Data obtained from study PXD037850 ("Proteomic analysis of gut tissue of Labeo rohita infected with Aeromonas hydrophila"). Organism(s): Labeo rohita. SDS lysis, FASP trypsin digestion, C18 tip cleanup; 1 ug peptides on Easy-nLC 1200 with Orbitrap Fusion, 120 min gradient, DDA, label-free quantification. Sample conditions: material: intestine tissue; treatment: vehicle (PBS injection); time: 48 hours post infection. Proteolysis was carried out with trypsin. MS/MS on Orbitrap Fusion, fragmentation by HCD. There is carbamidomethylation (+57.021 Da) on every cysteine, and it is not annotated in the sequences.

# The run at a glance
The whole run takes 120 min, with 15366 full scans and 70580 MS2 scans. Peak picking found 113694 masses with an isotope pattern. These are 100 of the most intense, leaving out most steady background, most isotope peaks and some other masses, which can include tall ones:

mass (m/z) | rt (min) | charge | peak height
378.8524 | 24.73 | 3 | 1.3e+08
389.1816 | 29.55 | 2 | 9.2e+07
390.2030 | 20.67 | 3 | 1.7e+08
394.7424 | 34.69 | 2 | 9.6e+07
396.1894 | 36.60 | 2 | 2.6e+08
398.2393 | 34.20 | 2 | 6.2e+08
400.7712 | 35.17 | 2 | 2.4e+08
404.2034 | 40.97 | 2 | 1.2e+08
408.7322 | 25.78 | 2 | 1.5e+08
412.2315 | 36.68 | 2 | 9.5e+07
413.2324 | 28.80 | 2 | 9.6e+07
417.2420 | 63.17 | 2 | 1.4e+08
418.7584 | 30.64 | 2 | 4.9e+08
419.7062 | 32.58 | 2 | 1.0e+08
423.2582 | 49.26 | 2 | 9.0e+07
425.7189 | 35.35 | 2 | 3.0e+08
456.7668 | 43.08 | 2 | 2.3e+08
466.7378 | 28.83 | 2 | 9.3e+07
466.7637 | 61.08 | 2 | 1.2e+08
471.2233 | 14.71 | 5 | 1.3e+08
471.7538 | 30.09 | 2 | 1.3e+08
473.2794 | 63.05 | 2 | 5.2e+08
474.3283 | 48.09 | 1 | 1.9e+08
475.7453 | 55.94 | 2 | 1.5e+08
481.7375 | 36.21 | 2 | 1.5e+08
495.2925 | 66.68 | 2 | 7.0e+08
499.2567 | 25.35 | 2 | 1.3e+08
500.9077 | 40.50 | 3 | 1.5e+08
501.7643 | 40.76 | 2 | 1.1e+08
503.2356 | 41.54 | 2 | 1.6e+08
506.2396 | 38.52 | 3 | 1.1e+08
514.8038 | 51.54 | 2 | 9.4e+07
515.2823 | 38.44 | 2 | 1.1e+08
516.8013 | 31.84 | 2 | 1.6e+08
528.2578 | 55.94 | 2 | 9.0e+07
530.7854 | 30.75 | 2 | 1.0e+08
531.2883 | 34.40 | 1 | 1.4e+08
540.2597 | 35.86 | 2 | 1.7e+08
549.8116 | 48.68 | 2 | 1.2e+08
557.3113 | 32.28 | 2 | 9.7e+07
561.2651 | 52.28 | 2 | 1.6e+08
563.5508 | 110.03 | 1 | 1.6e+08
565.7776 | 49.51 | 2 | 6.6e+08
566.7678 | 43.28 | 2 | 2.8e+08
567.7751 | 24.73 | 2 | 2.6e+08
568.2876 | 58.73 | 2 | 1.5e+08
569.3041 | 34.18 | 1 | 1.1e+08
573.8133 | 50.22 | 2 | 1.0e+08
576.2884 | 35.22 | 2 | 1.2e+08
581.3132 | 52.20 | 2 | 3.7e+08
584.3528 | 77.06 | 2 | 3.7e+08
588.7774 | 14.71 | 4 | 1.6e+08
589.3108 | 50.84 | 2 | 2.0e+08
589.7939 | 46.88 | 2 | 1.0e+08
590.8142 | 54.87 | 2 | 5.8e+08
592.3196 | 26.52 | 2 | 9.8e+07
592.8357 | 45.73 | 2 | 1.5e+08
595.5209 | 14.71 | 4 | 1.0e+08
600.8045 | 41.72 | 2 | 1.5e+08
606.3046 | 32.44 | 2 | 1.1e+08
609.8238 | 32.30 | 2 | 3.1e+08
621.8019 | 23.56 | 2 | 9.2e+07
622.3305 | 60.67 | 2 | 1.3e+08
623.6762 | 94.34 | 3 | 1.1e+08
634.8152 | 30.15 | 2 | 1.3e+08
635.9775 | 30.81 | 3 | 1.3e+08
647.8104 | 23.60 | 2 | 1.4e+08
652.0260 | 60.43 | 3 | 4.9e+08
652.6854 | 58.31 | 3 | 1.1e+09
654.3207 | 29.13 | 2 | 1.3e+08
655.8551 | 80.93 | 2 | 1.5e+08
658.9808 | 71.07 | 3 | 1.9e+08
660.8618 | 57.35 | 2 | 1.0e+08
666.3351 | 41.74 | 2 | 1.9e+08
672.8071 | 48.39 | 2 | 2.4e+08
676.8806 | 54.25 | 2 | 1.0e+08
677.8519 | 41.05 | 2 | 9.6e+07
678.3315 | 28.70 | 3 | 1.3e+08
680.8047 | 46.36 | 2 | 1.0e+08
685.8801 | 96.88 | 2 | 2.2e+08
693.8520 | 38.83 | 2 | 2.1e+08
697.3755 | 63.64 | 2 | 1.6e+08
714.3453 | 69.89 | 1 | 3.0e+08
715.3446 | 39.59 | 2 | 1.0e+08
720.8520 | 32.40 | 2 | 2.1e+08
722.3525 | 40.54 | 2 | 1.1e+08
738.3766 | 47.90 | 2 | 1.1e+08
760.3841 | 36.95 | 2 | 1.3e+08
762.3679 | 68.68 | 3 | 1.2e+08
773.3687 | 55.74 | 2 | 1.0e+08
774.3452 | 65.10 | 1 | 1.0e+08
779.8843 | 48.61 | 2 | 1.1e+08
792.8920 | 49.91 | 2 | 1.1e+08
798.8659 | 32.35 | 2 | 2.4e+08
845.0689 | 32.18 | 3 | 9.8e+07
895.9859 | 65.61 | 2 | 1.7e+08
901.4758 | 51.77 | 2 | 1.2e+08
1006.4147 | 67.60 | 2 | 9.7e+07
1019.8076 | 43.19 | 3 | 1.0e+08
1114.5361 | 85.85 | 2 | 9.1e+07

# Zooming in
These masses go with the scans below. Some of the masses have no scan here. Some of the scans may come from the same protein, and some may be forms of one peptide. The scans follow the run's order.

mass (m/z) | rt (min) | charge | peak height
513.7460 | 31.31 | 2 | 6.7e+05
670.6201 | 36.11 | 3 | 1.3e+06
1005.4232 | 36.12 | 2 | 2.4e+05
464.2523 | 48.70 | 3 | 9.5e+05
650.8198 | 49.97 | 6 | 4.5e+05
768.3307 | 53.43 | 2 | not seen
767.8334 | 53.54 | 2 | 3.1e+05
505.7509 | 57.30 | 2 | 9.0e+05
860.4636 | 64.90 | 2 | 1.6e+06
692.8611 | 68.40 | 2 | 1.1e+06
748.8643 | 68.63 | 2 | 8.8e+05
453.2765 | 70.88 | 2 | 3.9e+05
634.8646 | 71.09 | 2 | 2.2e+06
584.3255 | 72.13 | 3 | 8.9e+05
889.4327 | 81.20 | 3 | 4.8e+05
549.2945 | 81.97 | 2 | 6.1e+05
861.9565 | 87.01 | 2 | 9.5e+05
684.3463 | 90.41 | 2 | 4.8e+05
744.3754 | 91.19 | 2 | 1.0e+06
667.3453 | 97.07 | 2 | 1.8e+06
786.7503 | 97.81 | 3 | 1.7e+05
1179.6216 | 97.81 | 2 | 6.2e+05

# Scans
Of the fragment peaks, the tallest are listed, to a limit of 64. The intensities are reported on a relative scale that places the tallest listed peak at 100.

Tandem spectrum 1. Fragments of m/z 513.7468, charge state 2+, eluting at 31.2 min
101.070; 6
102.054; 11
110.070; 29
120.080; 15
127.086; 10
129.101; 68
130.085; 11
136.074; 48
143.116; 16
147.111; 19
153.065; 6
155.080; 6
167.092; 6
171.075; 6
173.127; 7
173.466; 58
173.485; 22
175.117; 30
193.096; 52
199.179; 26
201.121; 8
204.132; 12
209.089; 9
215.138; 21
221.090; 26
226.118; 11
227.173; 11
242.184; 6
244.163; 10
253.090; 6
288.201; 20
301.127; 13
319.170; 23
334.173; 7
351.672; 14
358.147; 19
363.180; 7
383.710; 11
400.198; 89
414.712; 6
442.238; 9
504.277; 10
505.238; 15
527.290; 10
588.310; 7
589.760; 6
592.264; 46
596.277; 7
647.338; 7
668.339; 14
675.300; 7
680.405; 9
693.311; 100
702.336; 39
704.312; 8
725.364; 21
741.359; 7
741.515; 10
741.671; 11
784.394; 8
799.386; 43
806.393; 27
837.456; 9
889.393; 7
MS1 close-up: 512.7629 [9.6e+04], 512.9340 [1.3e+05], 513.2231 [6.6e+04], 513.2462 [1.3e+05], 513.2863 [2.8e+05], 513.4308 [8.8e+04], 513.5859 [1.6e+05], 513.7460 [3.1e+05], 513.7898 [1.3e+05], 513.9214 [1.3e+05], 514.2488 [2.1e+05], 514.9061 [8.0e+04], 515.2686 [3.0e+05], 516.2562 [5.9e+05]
Assignment: GYITSADGSR
Est. probability: 0.99
Source protein: Fibrillin-2-like protein (ROHU_007003, A0A498MW06)
Fragment matches: 136.074 is immonium Y; 175.117 is y1; 193.096 is a2; 221.090 is b2; 319.170 is y3; 334.173 is b3; 592.264 is y6; 675.300 is y7-18; 693.311 is y7; 806.393 is y8

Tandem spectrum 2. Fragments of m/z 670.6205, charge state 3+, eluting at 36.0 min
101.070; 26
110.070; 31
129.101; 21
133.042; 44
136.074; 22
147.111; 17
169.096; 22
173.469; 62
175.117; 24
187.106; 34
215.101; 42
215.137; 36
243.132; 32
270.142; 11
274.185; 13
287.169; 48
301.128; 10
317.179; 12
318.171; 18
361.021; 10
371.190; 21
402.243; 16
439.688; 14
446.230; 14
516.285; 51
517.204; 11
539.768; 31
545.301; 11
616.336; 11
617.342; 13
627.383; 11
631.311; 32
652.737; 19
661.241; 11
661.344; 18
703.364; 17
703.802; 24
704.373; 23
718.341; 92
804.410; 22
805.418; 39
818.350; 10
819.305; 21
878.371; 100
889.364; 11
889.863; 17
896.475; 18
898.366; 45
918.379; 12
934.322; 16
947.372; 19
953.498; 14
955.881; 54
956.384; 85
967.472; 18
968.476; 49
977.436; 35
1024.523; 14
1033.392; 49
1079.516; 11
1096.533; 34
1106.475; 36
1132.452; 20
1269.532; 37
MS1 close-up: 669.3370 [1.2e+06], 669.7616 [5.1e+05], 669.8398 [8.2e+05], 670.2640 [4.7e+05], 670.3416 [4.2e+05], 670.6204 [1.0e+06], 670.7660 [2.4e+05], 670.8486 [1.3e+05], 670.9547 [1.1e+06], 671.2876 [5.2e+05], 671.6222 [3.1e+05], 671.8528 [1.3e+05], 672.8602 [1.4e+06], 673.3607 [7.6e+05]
Assignment: VDCTQHYEVCSDNQVR
Est. probability: 0.99
Source protein: protein disulfide-isomerase (ROHU_017679, A0A498NBH4)
Fragment matches: 101.070 is immonium Q; 110.070 is immonium H; 133.042 is immonium C(cam); 136.074 is immonium Y; 175.117 is y1; 187.106 is a2; 215.101 is b2; 274.185 is y2; 301.128 is int HY; 402.243 is y3; 439.688 is y7(2+); 516.285 is y4; 517.204 is b8(2+); 631.311 is y5; 703.802 is y11(2+); 718.341 is y6; 818.350 is y13(2+); 878.371 is y7; 889.364 is y14-18(2+); 889.863 is y14-17(2+); 898.366 is y14(2+); 947.372 is y15-17(2+); 955.881 is y15(2+); 956.384 is y15(2+) M+1; 977.436 is y8; 1033.392 is b8; 1106.475 is y9; 1132.452 is b9; 1269.532 is y10
Further peaks fit a co-eluting peptide: LEQYTSAVQGNK (2+, m/z 669.34): 147.111 is y1; 243.132 is b2; 371.190 is b3; 446.230 is y4; 545.301 is y5; 616.336 is y6; 703.364 is y7; 804.410 is y8; 967.472 is y9

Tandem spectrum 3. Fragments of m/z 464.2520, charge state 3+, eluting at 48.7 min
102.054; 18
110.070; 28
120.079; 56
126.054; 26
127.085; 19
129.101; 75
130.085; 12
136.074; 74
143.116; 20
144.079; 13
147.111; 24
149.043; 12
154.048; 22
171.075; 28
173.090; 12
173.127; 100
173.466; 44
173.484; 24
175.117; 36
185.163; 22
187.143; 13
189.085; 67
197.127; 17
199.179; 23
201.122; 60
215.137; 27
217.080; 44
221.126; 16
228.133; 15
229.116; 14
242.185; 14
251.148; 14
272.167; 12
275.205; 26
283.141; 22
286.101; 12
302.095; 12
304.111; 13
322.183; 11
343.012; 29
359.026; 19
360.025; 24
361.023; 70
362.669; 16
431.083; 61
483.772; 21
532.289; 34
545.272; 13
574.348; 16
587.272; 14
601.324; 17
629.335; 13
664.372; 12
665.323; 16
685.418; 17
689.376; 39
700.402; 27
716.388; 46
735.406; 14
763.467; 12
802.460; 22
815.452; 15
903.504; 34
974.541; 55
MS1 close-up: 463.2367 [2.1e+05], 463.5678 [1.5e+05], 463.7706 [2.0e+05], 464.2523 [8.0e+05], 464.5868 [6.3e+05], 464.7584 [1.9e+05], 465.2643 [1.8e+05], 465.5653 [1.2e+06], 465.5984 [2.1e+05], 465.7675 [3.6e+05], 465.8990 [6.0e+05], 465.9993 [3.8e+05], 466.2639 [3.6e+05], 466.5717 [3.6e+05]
Assignment: SESIATIDDAIKK
Est. probability: 0.99
Source protein: Epidermal growth factor receptor kinase substrate 8-like protein 2 (ROHU_030451, A0A498LRM9)
Fragment matches: 102.054 is immonium E; 129.101 is y1-18; 130.085 is y1-17; 147.111 is y1; 189.085 is a2; 217.080 is b2; 275.205 is y2; 286.101 is b3-18; 302.095 is int DDA; 304.111 is b3; 574.348 is y5; 689.376 is y6; 802.460 is y7; 903.504 is y8; 974.541 is y9

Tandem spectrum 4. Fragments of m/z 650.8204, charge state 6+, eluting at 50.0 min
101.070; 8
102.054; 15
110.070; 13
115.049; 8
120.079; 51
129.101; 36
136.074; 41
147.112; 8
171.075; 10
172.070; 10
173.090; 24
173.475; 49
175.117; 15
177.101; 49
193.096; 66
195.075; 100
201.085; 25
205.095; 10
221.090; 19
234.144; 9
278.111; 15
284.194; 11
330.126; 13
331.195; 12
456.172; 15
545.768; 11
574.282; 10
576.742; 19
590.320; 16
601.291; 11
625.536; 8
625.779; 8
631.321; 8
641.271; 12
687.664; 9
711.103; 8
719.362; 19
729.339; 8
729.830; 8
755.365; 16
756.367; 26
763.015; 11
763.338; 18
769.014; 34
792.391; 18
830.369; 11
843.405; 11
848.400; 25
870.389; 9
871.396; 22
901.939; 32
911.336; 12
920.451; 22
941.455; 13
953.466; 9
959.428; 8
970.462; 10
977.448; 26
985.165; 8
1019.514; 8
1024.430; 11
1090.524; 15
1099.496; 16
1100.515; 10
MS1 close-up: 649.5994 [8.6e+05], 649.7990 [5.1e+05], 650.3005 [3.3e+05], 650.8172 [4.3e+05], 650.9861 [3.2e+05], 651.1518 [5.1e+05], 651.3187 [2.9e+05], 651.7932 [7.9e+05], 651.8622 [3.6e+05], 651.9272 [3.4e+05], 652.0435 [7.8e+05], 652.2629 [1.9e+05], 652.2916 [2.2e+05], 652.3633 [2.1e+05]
Assignment: YGGNLIHTYAGPNMVIINPTSAPSMYSEKVMHMFK as its M+1 isotope
Est. probability: 0.45
Source protein: Unconventional myosin-XVIIIa (H4Q32_013131, A0ABQ8M040), if the peptide is right
Fragment matches: 102.054 is immonium E; 110.070 is immonium H; 120.079 is immonium F; 129.101 is y1-18; 136.074 is immonium Y; 147.112 is y1; 193.096 is a2; 221.090 is b2; 278.111 is b3; 545.768 is b10(2+); 574.282 is b11(2+); 601.291 is b6-17; 792.391 is y6; 843.405 is y14(2+); 977.448 is y17-17(2+); 1019.514 is b9; 1090.524 is b10

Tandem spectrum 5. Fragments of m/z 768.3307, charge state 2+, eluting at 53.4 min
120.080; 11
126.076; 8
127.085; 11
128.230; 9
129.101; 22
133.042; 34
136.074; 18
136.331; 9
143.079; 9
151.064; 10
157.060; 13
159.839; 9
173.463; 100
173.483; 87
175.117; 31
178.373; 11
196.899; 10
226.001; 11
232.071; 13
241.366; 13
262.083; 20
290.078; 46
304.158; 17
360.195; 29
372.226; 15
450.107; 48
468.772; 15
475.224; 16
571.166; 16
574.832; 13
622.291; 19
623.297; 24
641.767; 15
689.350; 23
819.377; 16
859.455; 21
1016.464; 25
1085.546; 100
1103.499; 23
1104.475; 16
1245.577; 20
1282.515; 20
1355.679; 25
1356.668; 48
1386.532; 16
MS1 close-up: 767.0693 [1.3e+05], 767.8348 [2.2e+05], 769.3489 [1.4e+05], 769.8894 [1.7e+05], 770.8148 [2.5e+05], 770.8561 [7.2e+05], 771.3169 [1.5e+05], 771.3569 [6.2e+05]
Assignment: CECPEGLTLDGAGR as its M+1 isotope
Est. probability: 0.90
Source protein: Fibrillin-2-like protein (ROHU_007003, A0A498MW06)
Fragment matches: 133.042 is a1; 175.117 is y1; 262.083 is a2; 290.078 is b2; 360.195 is y4; 450.107 is b3; 475.224 is y5; 623.297 is y12(2+); 689.350 is y7; 859.455 is y9; 1085.546 is y11; 1245.577 is y12

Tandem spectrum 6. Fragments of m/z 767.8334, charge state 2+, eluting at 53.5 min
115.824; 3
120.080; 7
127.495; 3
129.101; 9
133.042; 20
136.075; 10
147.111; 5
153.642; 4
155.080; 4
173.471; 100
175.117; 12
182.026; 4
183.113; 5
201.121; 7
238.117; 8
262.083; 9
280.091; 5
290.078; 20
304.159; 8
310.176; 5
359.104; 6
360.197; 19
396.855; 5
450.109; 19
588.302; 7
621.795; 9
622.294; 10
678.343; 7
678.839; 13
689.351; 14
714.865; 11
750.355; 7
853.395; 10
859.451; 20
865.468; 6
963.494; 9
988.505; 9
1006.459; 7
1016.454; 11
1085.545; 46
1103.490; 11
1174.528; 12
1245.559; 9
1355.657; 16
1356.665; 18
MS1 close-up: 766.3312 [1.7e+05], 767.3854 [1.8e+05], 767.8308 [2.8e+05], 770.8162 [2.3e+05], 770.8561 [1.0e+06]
Assignment: CECPEGLTLDGAGR
Est. probability: 0.99
Source protein: Fibrillin-2-like protein (ROHU_007003, A0A498MW06)
Fragment matches: 133.042 is a1; 175.117 is y1; 262.083 is a2; 290.078 is b2; 360.197 is y4; 450.109 is b3; 588.302 is y6; 689.351 is y7; 859.451 is y9; 988.505 is y10; 1085.545 is y11; 1245.559 is y12

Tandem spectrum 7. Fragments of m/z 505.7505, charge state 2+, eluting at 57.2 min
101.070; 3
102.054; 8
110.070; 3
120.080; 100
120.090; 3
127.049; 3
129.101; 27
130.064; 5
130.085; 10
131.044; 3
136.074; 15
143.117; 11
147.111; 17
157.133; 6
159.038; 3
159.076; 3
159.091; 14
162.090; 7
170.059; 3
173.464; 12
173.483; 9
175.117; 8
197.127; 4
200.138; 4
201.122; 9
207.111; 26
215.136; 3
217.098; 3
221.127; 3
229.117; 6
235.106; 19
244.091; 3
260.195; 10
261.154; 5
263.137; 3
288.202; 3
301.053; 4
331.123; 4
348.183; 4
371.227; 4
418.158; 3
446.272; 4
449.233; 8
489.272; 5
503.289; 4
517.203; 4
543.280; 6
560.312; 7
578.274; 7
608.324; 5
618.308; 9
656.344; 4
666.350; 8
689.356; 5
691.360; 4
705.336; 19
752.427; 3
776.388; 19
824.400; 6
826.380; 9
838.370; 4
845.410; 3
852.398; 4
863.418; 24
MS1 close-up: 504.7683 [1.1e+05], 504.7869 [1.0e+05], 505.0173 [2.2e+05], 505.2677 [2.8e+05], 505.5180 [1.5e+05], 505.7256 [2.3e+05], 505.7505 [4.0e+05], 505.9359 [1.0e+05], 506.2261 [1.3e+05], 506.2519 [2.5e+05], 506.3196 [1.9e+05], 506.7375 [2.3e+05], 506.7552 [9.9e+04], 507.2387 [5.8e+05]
Assignment: FSSENWLK
Est. probability: 0.99
Source protein: Putative protein-lysine deacylase ABHD14B (ROHU_034372, A0A498L5N4)
Fragment matches: 102.054 is immonium E; 120.080 is immonium F; 129.101 is y1-18; 130.085 is y1-17; 147.111 is y1; 159.091 is immonium W; 207.111 is a2; 217.098 is b2-18; 235.106 is b2; 244.091 is int EN; 260.195 is y2; 331.123 is int SEN; 446.272 is y3; 517.203 is int SENW; 560.312 is y4; 689.356 is y5; 776.388 is y6; 845.410 is y7-18; 863.418 is y7

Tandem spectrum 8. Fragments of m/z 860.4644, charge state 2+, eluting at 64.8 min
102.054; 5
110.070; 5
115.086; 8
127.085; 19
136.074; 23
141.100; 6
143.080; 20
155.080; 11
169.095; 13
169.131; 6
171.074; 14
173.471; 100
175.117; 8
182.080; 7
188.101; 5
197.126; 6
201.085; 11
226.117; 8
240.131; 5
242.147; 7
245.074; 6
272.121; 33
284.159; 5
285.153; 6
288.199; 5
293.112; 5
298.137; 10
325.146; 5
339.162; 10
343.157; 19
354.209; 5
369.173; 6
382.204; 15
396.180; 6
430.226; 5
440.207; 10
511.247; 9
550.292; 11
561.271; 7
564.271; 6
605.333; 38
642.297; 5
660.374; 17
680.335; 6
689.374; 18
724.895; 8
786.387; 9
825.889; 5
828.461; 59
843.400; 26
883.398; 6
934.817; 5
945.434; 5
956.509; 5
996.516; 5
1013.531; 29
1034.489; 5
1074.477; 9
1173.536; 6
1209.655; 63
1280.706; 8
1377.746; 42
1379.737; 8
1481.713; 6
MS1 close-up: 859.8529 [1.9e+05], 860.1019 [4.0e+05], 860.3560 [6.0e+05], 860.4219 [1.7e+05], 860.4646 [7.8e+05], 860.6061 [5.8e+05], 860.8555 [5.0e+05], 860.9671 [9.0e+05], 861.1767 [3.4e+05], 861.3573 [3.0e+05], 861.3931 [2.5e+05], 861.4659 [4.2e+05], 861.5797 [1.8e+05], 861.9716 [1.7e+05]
Assignment: AAEAPAPVGQPAPGAFLR
Est. probability: 0.99
Source protein: Putative protein-lysine deacylase ABHD14B (ROHU_034372, A0A498L5N4)
Fragment matches: 102.054 is immonium E; 115.086 is a2; 127.085 is int PG-28; 141.100 is int AP-28; 143.080 is b2; 155.080 is int PG; 169.095 is int AP; 169.131 is int PV-28; 175.117 is y1; 197.126 is int PV; 201.085 is int AE; 226.117 is int QP; 240.131 is int APA; 272.121 is b3; 285.153 is int VGQ; 288.199 is y2; 298.137 is int EAP; 325.146 is b4-18; 343.157 is b4; 369.173 is int AEAP; 382.204 is int PVGQ; 440.207 is b5; 511.247 is b6; 550.292 is int PAPVGQ; 605.333 is y12(2+); 660.374 is y6; 689.374 is y14(2+); 724.895 is y15(2+); 828.461 is y8; 956.509 is y9; 996.516 is y10-17; 1013.531 is y10; 1209.655 is y12; 1280.706 is y13; 1377.746 is y14

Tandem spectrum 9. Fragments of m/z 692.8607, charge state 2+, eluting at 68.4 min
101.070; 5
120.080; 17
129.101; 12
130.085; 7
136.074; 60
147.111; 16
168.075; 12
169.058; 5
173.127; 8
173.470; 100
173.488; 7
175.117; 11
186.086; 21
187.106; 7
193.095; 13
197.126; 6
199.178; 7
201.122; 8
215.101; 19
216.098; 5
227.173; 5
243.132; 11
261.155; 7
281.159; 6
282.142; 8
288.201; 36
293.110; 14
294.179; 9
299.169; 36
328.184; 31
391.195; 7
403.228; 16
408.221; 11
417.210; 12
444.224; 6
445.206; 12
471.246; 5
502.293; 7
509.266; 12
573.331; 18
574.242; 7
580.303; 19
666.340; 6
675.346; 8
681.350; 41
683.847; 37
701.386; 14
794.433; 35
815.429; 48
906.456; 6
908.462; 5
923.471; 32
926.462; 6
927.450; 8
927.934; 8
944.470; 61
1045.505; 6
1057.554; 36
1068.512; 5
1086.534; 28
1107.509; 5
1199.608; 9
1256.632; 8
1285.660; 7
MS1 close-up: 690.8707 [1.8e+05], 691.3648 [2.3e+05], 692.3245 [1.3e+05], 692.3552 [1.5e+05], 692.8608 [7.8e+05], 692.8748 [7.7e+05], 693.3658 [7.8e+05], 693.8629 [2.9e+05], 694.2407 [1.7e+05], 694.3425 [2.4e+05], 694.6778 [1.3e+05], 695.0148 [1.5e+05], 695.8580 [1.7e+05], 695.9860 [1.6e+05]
Assignment: QGLYELTATNFK
Est. probability: 0.99
Source protein: protein disulfide-isomerase (ROHU_017679, A0A498NBH4)
Fragment matches: 101.070 is a1; 120.080 is immonium F; 129.101 is y1-18; 130.085 is y1-17; 136.074 is immonium Y; 147.111 is y1; 168.075 is b2-18; 169.058 is b2-17; 186.086 is b2; 216.098 is int TN; 243.132 is int EL; 281.159 is b3-18; 282.142 is b3-17; 293.110 is int YE; 294.179 is y2; 299.169 is b3; 391.195 is y3-17; 408.221 is y3; 444.224 is b4-18; 445.206 is b4-17; 509.266 is y4; 574.242 is b5-17; 580.303 is y5; 681.350 is y6; 683.847 is prec-18(2+); 794.433 is y7; 923.471 is y8; 1086.534 is y9; 1199.608 is y10; 1256.632 is y11
Further peaks fit a co-eluting peptide: VDILENQAVDLR (2+, m/z 692.87): 175.117 is y1; 215.101 is b2; 288.201 is y2; 328.184 is b3; 403.228 is y3; 502.293 is y4; 573.331 is y5; 701.386 is y6; 815.429 is y7; 944.470 is y8; 1057.554 is y9; 1285.660 is y11

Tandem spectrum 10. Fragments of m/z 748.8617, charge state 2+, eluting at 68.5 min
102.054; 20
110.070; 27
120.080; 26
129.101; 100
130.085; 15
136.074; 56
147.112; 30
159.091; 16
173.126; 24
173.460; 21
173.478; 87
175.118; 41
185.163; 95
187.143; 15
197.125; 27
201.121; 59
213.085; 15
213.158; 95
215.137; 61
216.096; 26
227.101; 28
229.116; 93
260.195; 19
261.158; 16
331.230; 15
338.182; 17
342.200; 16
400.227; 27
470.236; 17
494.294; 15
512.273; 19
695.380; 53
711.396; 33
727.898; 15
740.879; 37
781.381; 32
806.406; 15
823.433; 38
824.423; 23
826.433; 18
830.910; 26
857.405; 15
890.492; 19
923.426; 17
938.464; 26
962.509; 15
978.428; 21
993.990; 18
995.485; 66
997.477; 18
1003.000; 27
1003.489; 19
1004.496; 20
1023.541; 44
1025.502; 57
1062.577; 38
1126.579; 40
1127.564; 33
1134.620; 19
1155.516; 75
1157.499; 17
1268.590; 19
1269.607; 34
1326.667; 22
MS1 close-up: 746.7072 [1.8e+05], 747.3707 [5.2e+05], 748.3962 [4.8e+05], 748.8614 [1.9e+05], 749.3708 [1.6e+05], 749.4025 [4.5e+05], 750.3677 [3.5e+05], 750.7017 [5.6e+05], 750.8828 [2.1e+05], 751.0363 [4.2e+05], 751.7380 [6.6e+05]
Assignment: VEICGDQPLFYR
Est. probability: 0.99
Source protein: Putative protein-lysine deacylase ABHD14B (ROHU_034372, A0A498L5N4)
Fragment matches: 102.054 is immonium E; 120.080 is immonium F; 136.074 is immonium Y; 175.118 is y1; 201.121 is a2; 229.116 is b2; 338.182 is y2; 342.200 is b3; 695.380 is y5; 806.406 is y6-17; 823.433 is y6; 938.464 is y7; 995.485 is y8; 1155.516 is y9; 1268.590 is y10

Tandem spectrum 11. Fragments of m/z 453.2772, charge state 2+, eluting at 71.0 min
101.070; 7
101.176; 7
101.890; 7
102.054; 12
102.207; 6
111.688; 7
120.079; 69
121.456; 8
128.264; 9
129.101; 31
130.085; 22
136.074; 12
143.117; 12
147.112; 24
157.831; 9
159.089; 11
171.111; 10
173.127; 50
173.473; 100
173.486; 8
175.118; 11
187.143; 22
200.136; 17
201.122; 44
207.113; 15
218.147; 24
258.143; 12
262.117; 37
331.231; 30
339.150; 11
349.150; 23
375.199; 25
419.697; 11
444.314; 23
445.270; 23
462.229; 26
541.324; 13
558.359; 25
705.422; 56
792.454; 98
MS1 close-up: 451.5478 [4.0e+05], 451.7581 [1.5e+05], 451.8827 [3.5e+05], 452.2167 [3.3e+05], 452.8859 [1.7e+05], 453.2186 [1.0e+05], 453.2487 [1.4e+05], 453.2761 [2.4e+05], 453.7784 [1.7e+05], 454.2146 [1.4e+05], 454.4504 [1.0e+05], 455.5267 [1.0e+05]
Assignment: LSFNLLAK
Est. probability: 0.99
Source protein: Epidermal growth factor receptor kinase substrate 8-like protein 2 (ROHU_030451, A0A498LRM9)
Fragment matches: 120.079 is immonium F; 129.101 is y1-18; 130.085 is y1-17; 147.112 is y1; 173.127 is a2; 200.136 is y2-18; 201.122 is b2; 218.147 is y2; 262.117 is int FN; 331.231 is y3; 349.150 is int SFN; 375.199 is int FNL; 444.314 is y4; 462.229 is b4; 541.324 is y5-17; 558.359 is y5; 705.422 is y6; 792.454 is y7

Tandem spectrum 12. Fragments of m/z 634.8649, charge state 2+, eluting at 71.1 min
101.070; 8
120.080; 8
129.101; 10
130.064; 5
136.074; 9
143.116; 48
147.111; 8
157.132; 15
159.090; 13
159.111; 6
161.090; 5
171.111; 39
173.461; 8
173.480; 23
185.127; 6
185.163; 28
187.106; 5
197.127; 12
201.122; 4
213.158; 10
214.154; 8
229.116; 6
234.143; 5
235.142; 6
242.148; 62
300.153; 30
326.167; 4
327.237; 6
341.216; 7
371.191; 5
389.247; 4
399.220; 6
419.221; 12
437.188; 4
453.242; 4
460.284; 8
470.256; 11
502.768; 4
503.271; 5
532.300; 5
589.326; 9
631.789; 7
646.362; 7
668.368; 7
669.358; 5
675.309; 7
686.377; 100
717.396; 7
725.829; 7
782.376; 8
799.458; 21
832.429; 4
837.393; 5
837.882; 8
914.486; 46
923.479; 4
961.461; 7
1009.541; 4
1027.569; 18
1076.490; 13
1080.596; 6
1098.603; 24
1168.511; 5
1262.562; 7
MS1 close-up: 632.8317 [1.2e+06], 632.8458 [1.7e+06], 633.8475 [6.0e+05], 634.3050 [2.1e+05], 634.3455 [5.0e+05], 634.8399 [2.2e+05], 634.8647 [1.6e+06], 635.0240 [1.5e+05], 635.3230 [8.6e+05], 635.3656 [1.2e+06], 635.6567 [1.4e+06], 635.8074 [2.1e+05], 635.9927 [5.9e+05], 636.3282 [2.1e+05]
Assignment: AVAIDLPGLGQSK
Est. probability: 0.99
Source protein: Putative protein-lysine deacylase ABHD14B (ROHU_034372, A0A498L5N4)
Fragment matches: 101.070 is immonium Q; 129.101 is y1-18; 143.116 is a2; 147.111 is y1; 157.132 is int AI-28; 171.111 is b2; 185.127 is int AI; 201.122 is int ID-28; 214.154 is a3; 229.116 is int ID; 234.143 is y2; 242.148 is b3; 300.153 is int AID; 326.167 is int DLP; 399.220 is int VAID; 419.221 is y4; 453.242 is int PGLGQ; 470.256 is b5; 532.300 is y5; 589.326 is y6; 668.368 is y7-18; 686.377 is y7; 799.458 is y8; 914.486 is y9; 1027.569 is y10; 1080.596 is y11-18; 1098.603 is y11

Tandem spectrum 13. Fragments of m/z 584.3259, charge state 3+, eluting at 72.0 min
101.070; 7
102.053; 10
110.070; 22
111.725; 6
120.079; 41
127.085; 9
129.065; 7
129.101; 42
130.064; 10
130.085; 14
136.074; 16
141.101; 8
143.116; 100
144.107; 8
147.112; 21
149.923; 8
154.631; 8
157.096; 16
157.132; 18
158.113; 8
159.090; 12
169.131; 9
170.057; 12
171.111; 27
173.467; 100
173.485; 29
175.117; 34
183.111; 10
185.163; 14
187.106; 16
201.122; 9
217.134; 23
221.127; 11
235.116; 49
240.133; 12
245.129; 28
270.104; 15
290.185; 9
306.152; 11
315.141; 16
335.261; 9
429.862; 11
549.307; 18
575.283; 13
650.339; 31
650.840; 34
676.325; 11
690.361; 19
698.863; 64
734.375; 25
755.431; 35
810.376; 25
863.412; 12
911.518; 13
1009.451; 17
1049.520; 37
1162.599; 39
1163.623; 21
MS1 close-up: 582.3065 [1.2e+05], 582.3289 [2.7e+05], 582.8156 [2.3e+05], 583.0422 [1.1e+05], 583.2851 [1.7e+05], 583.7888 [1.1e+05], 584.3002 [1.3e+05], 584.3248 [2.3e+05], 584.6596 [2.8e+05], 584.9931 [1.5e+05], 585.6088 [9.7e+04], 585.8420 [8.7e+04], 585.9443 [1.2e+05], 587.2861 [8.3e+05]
Assignment: AVIAPHLSQDAVNFLR
Est. probability: 0.99
Source protein: Epidermal growth factor receptor kinase substrate 8-like protein 2 (ROHU_030451, A0A498LRM9)
Fragment matches: 101.070 is immonium Q; 110.070 is immonium H; 120.079 is immonium F; 143.116 is a2; 171.111 is b2; 175.117 is y1; 306.152 is int APH; 549.307 is y4; 650.339 is y11(2+); 650.840 is y11(2+) M+1; 690.361 is y12-17(2+); 698.863 is y12(2+); 734.375 is y13(2+); 1049.520 is y9; 1162.599 is y10

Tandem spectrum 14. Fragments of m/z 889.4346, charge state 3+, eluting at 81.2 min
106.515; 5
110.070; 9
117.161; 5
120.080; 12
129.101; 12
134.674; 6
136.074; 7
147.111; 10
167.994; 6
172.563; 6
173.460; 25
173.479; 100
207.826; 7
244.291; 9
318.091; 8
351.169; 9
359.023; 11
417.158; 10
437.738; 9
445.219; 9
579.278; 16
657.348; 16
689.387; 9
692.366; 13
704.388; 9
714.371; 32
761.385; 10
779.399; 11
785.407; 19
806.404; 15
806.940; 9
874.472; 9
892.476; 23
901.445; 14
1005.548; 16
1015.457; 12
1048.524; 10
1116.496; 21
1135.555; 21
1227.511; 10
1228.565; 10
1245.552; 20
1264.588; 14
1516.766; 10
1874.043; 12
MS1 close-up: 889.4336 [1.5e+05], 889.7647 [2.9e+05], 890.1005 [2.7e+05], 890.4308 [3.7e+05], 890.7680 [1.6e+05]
Assignment: HNVEVLSLLSDDVETDDAGPGENLK
Est. probability: 0.90
Source protein: Eukaryotic peptide chain release factor GTP-binding subunit ERF3A-like protein (ROHU_015824, A0A498NM51)
Fragment matches: 110.070 is immonium H; 129.101 is y1-18; 147.111 is y1; 318.091 is int SDD; 351.169 is b3; 417.158 is int SDDV; 437.738 is b8-18(2+); 579.278 is b5; 657.348 is y6; 692.366 is b6; 714.371 is y7; 761.385 is b7-18; 779.399 is b7; 785.407 is y8; 874.472 is b8-18; 892.476 is b8; 1005.548 is b9; 1015.457 is y10; 1116.496 is y11; 1245.552 is y12

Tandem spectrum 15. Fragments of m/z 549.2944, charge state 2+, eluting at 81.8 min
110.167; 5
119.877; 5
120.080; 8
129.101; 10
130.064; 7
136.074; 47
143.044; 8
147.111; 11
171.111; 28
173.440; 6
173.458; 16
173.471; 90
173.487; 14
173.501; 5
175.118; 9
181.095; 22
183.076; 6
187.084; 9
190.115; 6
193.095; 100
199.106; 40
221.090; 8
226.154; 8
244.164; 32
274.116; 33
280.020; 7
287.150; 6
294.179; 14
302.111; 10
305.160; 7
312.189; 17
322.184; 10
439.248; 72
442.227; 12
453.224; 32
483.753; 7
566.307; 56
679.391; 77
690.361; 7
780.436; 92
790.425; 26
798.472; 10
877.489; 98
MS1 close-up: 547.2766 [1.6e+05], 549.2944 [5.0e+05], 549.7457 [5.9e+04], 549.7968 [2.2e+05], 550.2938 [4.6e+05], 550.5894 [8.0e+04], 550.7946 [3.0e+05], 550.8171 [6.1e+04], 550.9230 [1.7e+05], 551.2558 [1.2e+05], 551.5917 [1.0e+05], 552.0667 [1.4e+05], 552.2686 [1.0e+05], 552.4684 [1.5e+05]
Assignment: GYPTLLMFR
Est. probability: 0.99
Source protein: protein disulfide-isomerase (ROHU_017679, A0A498NBH4)
Fragment matches: 120.080 is immonium F; 136.074 is immonium Y; 171.111 is int PT-28; 175.118 is y1; 181.095 is int PT-18; 193.095 is a2; 199.106 is int PT; 221.090 is b2; 294.179 is int PTL-18; 305.160 is y2-17; 312.189 is int PTL; 322.184 is y2; 439.248 is y7(2+); 453.224 is y3; 566.307 is y4; 679.391 is y5; 780.436 is y6; 877.489 is y7

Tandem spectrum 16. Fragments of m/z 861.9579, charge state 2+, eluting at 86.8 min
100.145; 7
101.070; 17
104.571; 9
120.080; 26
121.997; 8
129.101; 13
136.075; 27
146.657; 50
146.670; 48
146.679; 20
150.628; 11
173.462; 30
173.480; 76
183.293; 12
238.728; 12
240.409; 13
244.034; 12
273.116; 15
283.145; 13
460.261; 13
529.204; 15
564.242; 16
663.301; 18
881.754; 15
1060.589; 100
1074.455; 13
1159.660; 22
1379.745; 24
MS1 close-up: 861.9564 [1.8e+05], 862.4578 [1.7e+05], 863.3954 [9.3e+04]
Assignment: SGQAGYVPYNILDVVK
Est. probability: 0.90
Source protein: Epidermal growth factor receptor kinase substrate 8-like protein 2 (ROHU_030451, A0A498LRM9)
Fragment matches: 101.070 is immonium Q; 129.101 is y1-18; 136.075 is immonium Y; 273.116 is b3; 564.242 is b6; 663.301 is b7; 1060.589 is y9; 1159.660 is y10; 1379.745 is y12

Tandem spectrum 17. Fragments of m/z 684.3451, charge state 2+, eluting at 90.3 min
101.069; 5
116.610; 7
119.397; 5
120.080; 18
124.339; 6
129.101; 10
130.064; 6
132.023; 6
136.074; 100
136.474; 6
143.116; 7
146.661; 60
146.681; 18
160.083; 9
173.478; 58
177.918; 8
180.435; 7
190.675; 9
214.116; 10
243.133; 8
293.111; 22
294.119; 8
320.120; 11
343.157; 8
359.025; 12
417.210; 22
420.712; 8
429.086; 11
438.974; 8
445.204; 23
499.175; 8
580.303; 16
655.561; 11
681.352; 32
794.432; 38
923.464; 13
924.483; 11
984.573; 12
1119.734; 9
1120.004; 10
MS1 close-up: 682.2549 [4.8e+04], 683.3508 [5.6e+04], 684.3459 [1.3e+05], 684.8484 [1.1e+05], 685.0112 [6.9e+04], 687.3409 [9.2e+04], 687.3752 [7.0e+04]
Relative to scan 9, the neutral mass is about 17.03 Da lighter. Shared peaks include scan 9's y5, y6 and y7.
Assignment: (pyro)-QGLYELTATNFK
Est. probability: 0.90
Source protein: protein disulfide-isomerase (ROHU_017679, A0A498NBH4)
Fragment matches: 101.069 is immonium Q; 120.080 is immonium F; 129.101 is y1-18; 136.074 is immonium Y; 417.210 is a4; 445.204 is b4; 580.303 is y5; 681.352 is y6; 794.432 is y7

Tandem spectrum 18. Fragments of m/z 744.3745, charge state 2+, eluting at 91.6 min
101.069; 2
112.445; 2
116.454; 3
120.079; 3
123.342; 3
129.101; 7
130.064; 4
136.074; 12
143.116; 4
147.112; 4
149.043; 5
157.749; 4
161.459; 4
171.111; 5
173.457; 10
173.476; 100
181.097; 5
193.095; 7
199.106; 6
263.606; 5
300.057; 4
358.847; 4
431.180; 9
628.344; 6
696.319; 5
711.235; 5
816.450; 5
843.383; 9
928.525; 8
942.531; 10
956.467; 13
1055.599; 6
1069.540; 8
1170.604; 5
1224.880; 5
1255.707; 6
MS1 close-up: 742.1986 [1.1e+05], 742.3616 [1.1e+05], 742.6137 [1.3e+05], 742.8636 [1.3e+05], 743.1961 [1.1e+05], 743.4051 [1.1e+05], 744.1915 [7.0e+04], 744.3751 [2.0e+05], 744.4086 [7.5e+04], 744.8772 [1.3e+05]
Assignment: GYPTLLFFTDGEK
Est. probability: 0.99
Source protein: protein disulfide-isomerase (ROHU_017679, A0A498NBH4)
Fragment matches: 120.079 is immonium F; 129.101 is y1-18; 136.074 is immonium Y; 147.112 is y1; 193.095 is a2; 431.180 is y4-17; 696.319 is y6; 843.383 is y7; 956.467 is y8; 1069.540 is y9; 1170.604 is y10

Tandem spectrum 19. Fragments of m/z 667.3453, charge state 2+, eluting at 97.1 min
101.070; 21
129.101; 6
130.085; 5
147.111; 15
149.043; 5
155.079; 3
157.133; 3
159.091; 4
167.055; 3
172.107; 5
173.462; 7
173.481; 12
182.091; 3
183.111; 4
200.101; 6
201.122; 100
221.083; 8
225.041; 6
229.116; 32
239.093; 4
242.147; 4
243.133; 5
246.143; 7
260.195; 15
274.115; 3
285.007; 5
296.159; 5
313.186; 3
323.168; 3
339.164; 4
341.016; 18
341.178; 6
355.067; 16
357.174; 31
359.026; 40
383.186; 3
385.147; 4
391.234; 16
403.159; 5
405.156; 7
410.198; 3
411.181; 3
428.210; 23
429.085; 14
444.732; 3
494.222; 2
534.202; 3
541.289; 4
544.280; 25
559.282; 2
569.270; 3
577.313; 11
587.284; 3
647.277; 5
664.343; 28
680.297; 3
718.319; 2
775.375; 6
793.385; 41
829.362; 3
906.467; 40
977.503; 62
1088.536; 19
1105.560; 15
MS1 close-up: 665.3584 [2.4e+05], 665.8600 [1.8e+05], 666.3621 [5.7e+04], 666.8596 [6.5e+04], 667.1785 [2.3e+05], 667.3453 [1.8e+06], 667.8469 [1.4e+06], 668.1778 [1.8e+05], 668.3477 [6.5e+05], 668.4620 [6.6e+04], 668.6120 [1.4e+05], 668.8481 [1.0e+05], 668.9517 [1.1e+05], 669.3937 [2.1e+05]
Assignment: DLQALESWMLK
Est. probability: 0.99
Source protein: protein disulfide-isomerase (ROHU_017679, A0A498NBH4)
Fragment matches: 101.070 is immonium Q; 129.101 is y1-18; 130.085 is y1-17; 147.111 is y1; 159.091 is immonium W; 172.107 is int QA-28; 200.101 is int QA; 201.122 is a2; 229.116 is b2; 242.147 is int LQ; 243.133 is int LE; 260.195 is y2; 274.115 is int SW; 313.186 is int LQA; 339.164 is b3-18; 357.174 is b3; 385.147 is int ESW-18; 391.234 is y3; 403.159 is int ESW; 405.156 is int SWM; 410.198 is b4-18; 411.181 is b4-17; 428.210 is b4; 444.732 is y7-18(2+); 541.289 is b5; 544.280 is y9-18(2+); 577.313 is y4; 664.343 is y5; 775.375 is y6-18; 793.385 is y6; 906.467 is y7; 977.503 is y8; 1088.536 is y9-17; 1105.560 is y9

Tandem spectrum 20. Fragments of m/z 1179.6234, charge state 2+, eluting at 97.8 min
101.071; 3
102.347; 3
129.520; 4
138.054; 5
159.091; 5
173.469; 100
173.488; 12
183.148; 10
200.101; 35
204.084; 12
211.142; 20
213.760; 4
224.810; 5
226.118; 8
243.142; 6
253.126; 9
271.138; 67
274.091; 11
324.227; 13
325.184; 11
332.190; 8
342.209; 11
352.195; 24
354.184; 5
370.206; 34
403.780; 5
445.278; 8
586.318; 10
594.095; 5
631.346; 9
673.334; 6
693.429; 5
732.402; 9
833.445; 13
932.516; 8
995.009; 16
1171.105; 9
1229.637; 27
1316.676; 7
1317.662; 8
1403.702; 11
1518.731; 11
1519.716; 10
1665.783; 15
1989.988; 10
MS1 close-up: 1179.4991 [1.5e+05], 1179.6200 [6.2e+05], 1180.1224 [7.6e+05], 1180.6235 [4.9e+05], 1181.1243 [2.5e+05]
Assignment: QAAVPLIFDSSPAEVTTWLNAK
Est. probability: 0.99
Source protein: Epidermal growth factor receptor kinase substrate 8-like protein 2 (ROHU_030451, A0A498LRM9)
Fragment matches: 101.071 is a1; 159.091 is immonium W; 183.148 is int PL-28; 200.101 is b2; 211.142 is int PL; 243.142 is a3; 253.126 is b3-18; 271.138 is b3; 324.227 is int PLI; 332.190 is y3; 342.209 is a4; 352.195 is b4-18; 370.206 is b4; 445.278 is y4; 586.318 is int PLIFD; 631.346 is y5; 693.429 is b7; 732.402 is y6; 833.445 is y7; 932.516 is y8; 995.009 is y18(2+); 1171.105 is prec-17(2+); 1229.637 is y11; 1316.676 is y12; 1403.702 is y13; 1518.731 is y14; 1665.783 is y15

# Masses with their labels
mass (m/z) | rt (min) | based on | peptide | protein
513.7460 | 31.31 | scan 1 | GYITSADGSR | Fibrillin-2-like protein (A0A498MW06)
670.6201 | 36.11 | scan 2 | VDCTQHYEVCSDNQVR | protein disulfide-isomerase (A0A498NBH4)
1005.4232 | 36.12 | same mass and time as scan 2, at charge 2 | VDCTQHYEVCSDNQVR | protein disulfide-isomerase (A0A498NBH4)
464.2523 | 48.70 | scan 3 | SESIATIDDAIKK | Epidermal growth factor receptor kinase substrate 8-like protein 2 (A0A498LRM9)
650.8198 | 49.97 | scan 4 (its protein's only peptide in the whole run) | YGGNLIHTYAGPNMVIINPTSAPSMYSEKVMHMFK as its M+1 isotope (only a guess) | Unconventional myosin-XVIIIa (A0ABQ8M040), if the peptide is right (rests on one peptide)
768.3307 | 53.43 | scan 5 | CECPEGLTLDGAGR as its M+1 isotope | Fibrillin-2-like protein (A0A498MW06)
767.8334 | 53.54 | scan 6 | CECPEGLTLDGAGR | Fibrillin-2-like protein (A0A498MW06)
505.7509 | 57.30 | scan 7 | FSSENWLK | Putative protein-lysine deacylase ABHD14B (A0A498L5N4)
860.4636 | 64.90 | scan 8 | AAEAPAPVGQPAPGAFLR | Putative protein-lysine deacylase ABHD14B (A0A498L5N4)
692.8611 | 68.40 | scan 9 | QGLYELTATNFK | protein disulfide-isomerase (A0A498NBH4)
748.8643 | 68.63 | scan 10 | VEICGDQPLFYR | Putative protein-lysine deacylase ABHD14B (A0A498L5N4)
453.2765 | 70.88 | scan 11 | LSFNLLAK | Epidermal growth factor receptor kinase substrate 8-like protein 2 (A0A498LRM9)
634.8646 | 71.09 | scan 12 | AVAIDLPGLGQSK | Putative protein-lysine deacylase ABHD14B (A0A498L5N4)
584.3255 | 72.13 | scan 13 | AVIAPHLSQDAVNFLR | Epidermal growth factor receptor kinase substrate 8-like protein 2 (A0A498LRM9)
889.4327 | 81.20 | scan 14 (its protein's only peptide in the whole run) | HNVEVLSLLSDDVETDDAGPGENLK | Eukaryotic peptide chain release factor GTP-binding subunit ERF3A-like protein (A0A498NM51) (rests on one peptide)
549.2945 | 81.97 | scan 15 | GYPTLLMFR | protein disulfide-isomerase (A0A498NBH4)
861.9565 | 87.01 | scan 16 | SGQAGYVPYNILDVVK | Epidermal growth factor receptor kinase substrate 8-like protein 2 (A0A498LRM9)
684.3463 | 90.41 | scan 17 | (pyro)-QGLYELTATNFK | protein disulfide-isomerase (A0A498NBH4)
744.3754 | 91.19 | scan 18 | GYPTLLFFTDGEK | protein disulfide-isomerase (A0A498NBH4)
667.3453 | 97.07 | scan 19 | DLQALESWMLK | protein disulfide-isomerase (A0A498NBH4)
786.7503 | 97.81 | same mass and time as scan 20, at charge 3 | QAAVPLIFDSSPAEVTTWLNAK | Epidermal growth factor receptor kinase substrate 8-like protein 2 (A0A498LRM9)
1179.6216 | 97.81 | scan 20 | QAAVPLIFDSSPAEVTTWLNAK | Epidermal growth factor receptor kinase substrate 8-like protein 2 (A0A498LRM9)

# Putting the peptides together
- Scans 1, 5 and 6: 2 peptides of Fibrillin-2-like protein (ROHU_007003, A0A498MW06). These scans cover residues 257-266 and 881-894 of its 2770 residues.
- Scans 2, 9, 15, 17, 18 and 19: 5 peptides of protein disulfide-isomerase (ROHU_017679, A0A498NBH4). These scans cover residues 119-129, 152-163, 208-236 and 360-368 of its 397 residues.
- Scans 3, 11, 13, 16 and 20: 5 peptides of Epidermal growth factor receptor kinase substrate 8-like protein 2 (ROHU_030451, A0A498LRM9). These scans cover residues 95-107, 341-348, 384-399, 538-553 and 625-646 of its 717 residues.
- Scans 7, 8, 10 and 12: 4 peptides of Putative protein-lysine deacylase ABHD14B (ROHU_034372, A0A498L5N4). These scans cover residues 13-24, 45-52 and 66-96 of its 212 residues.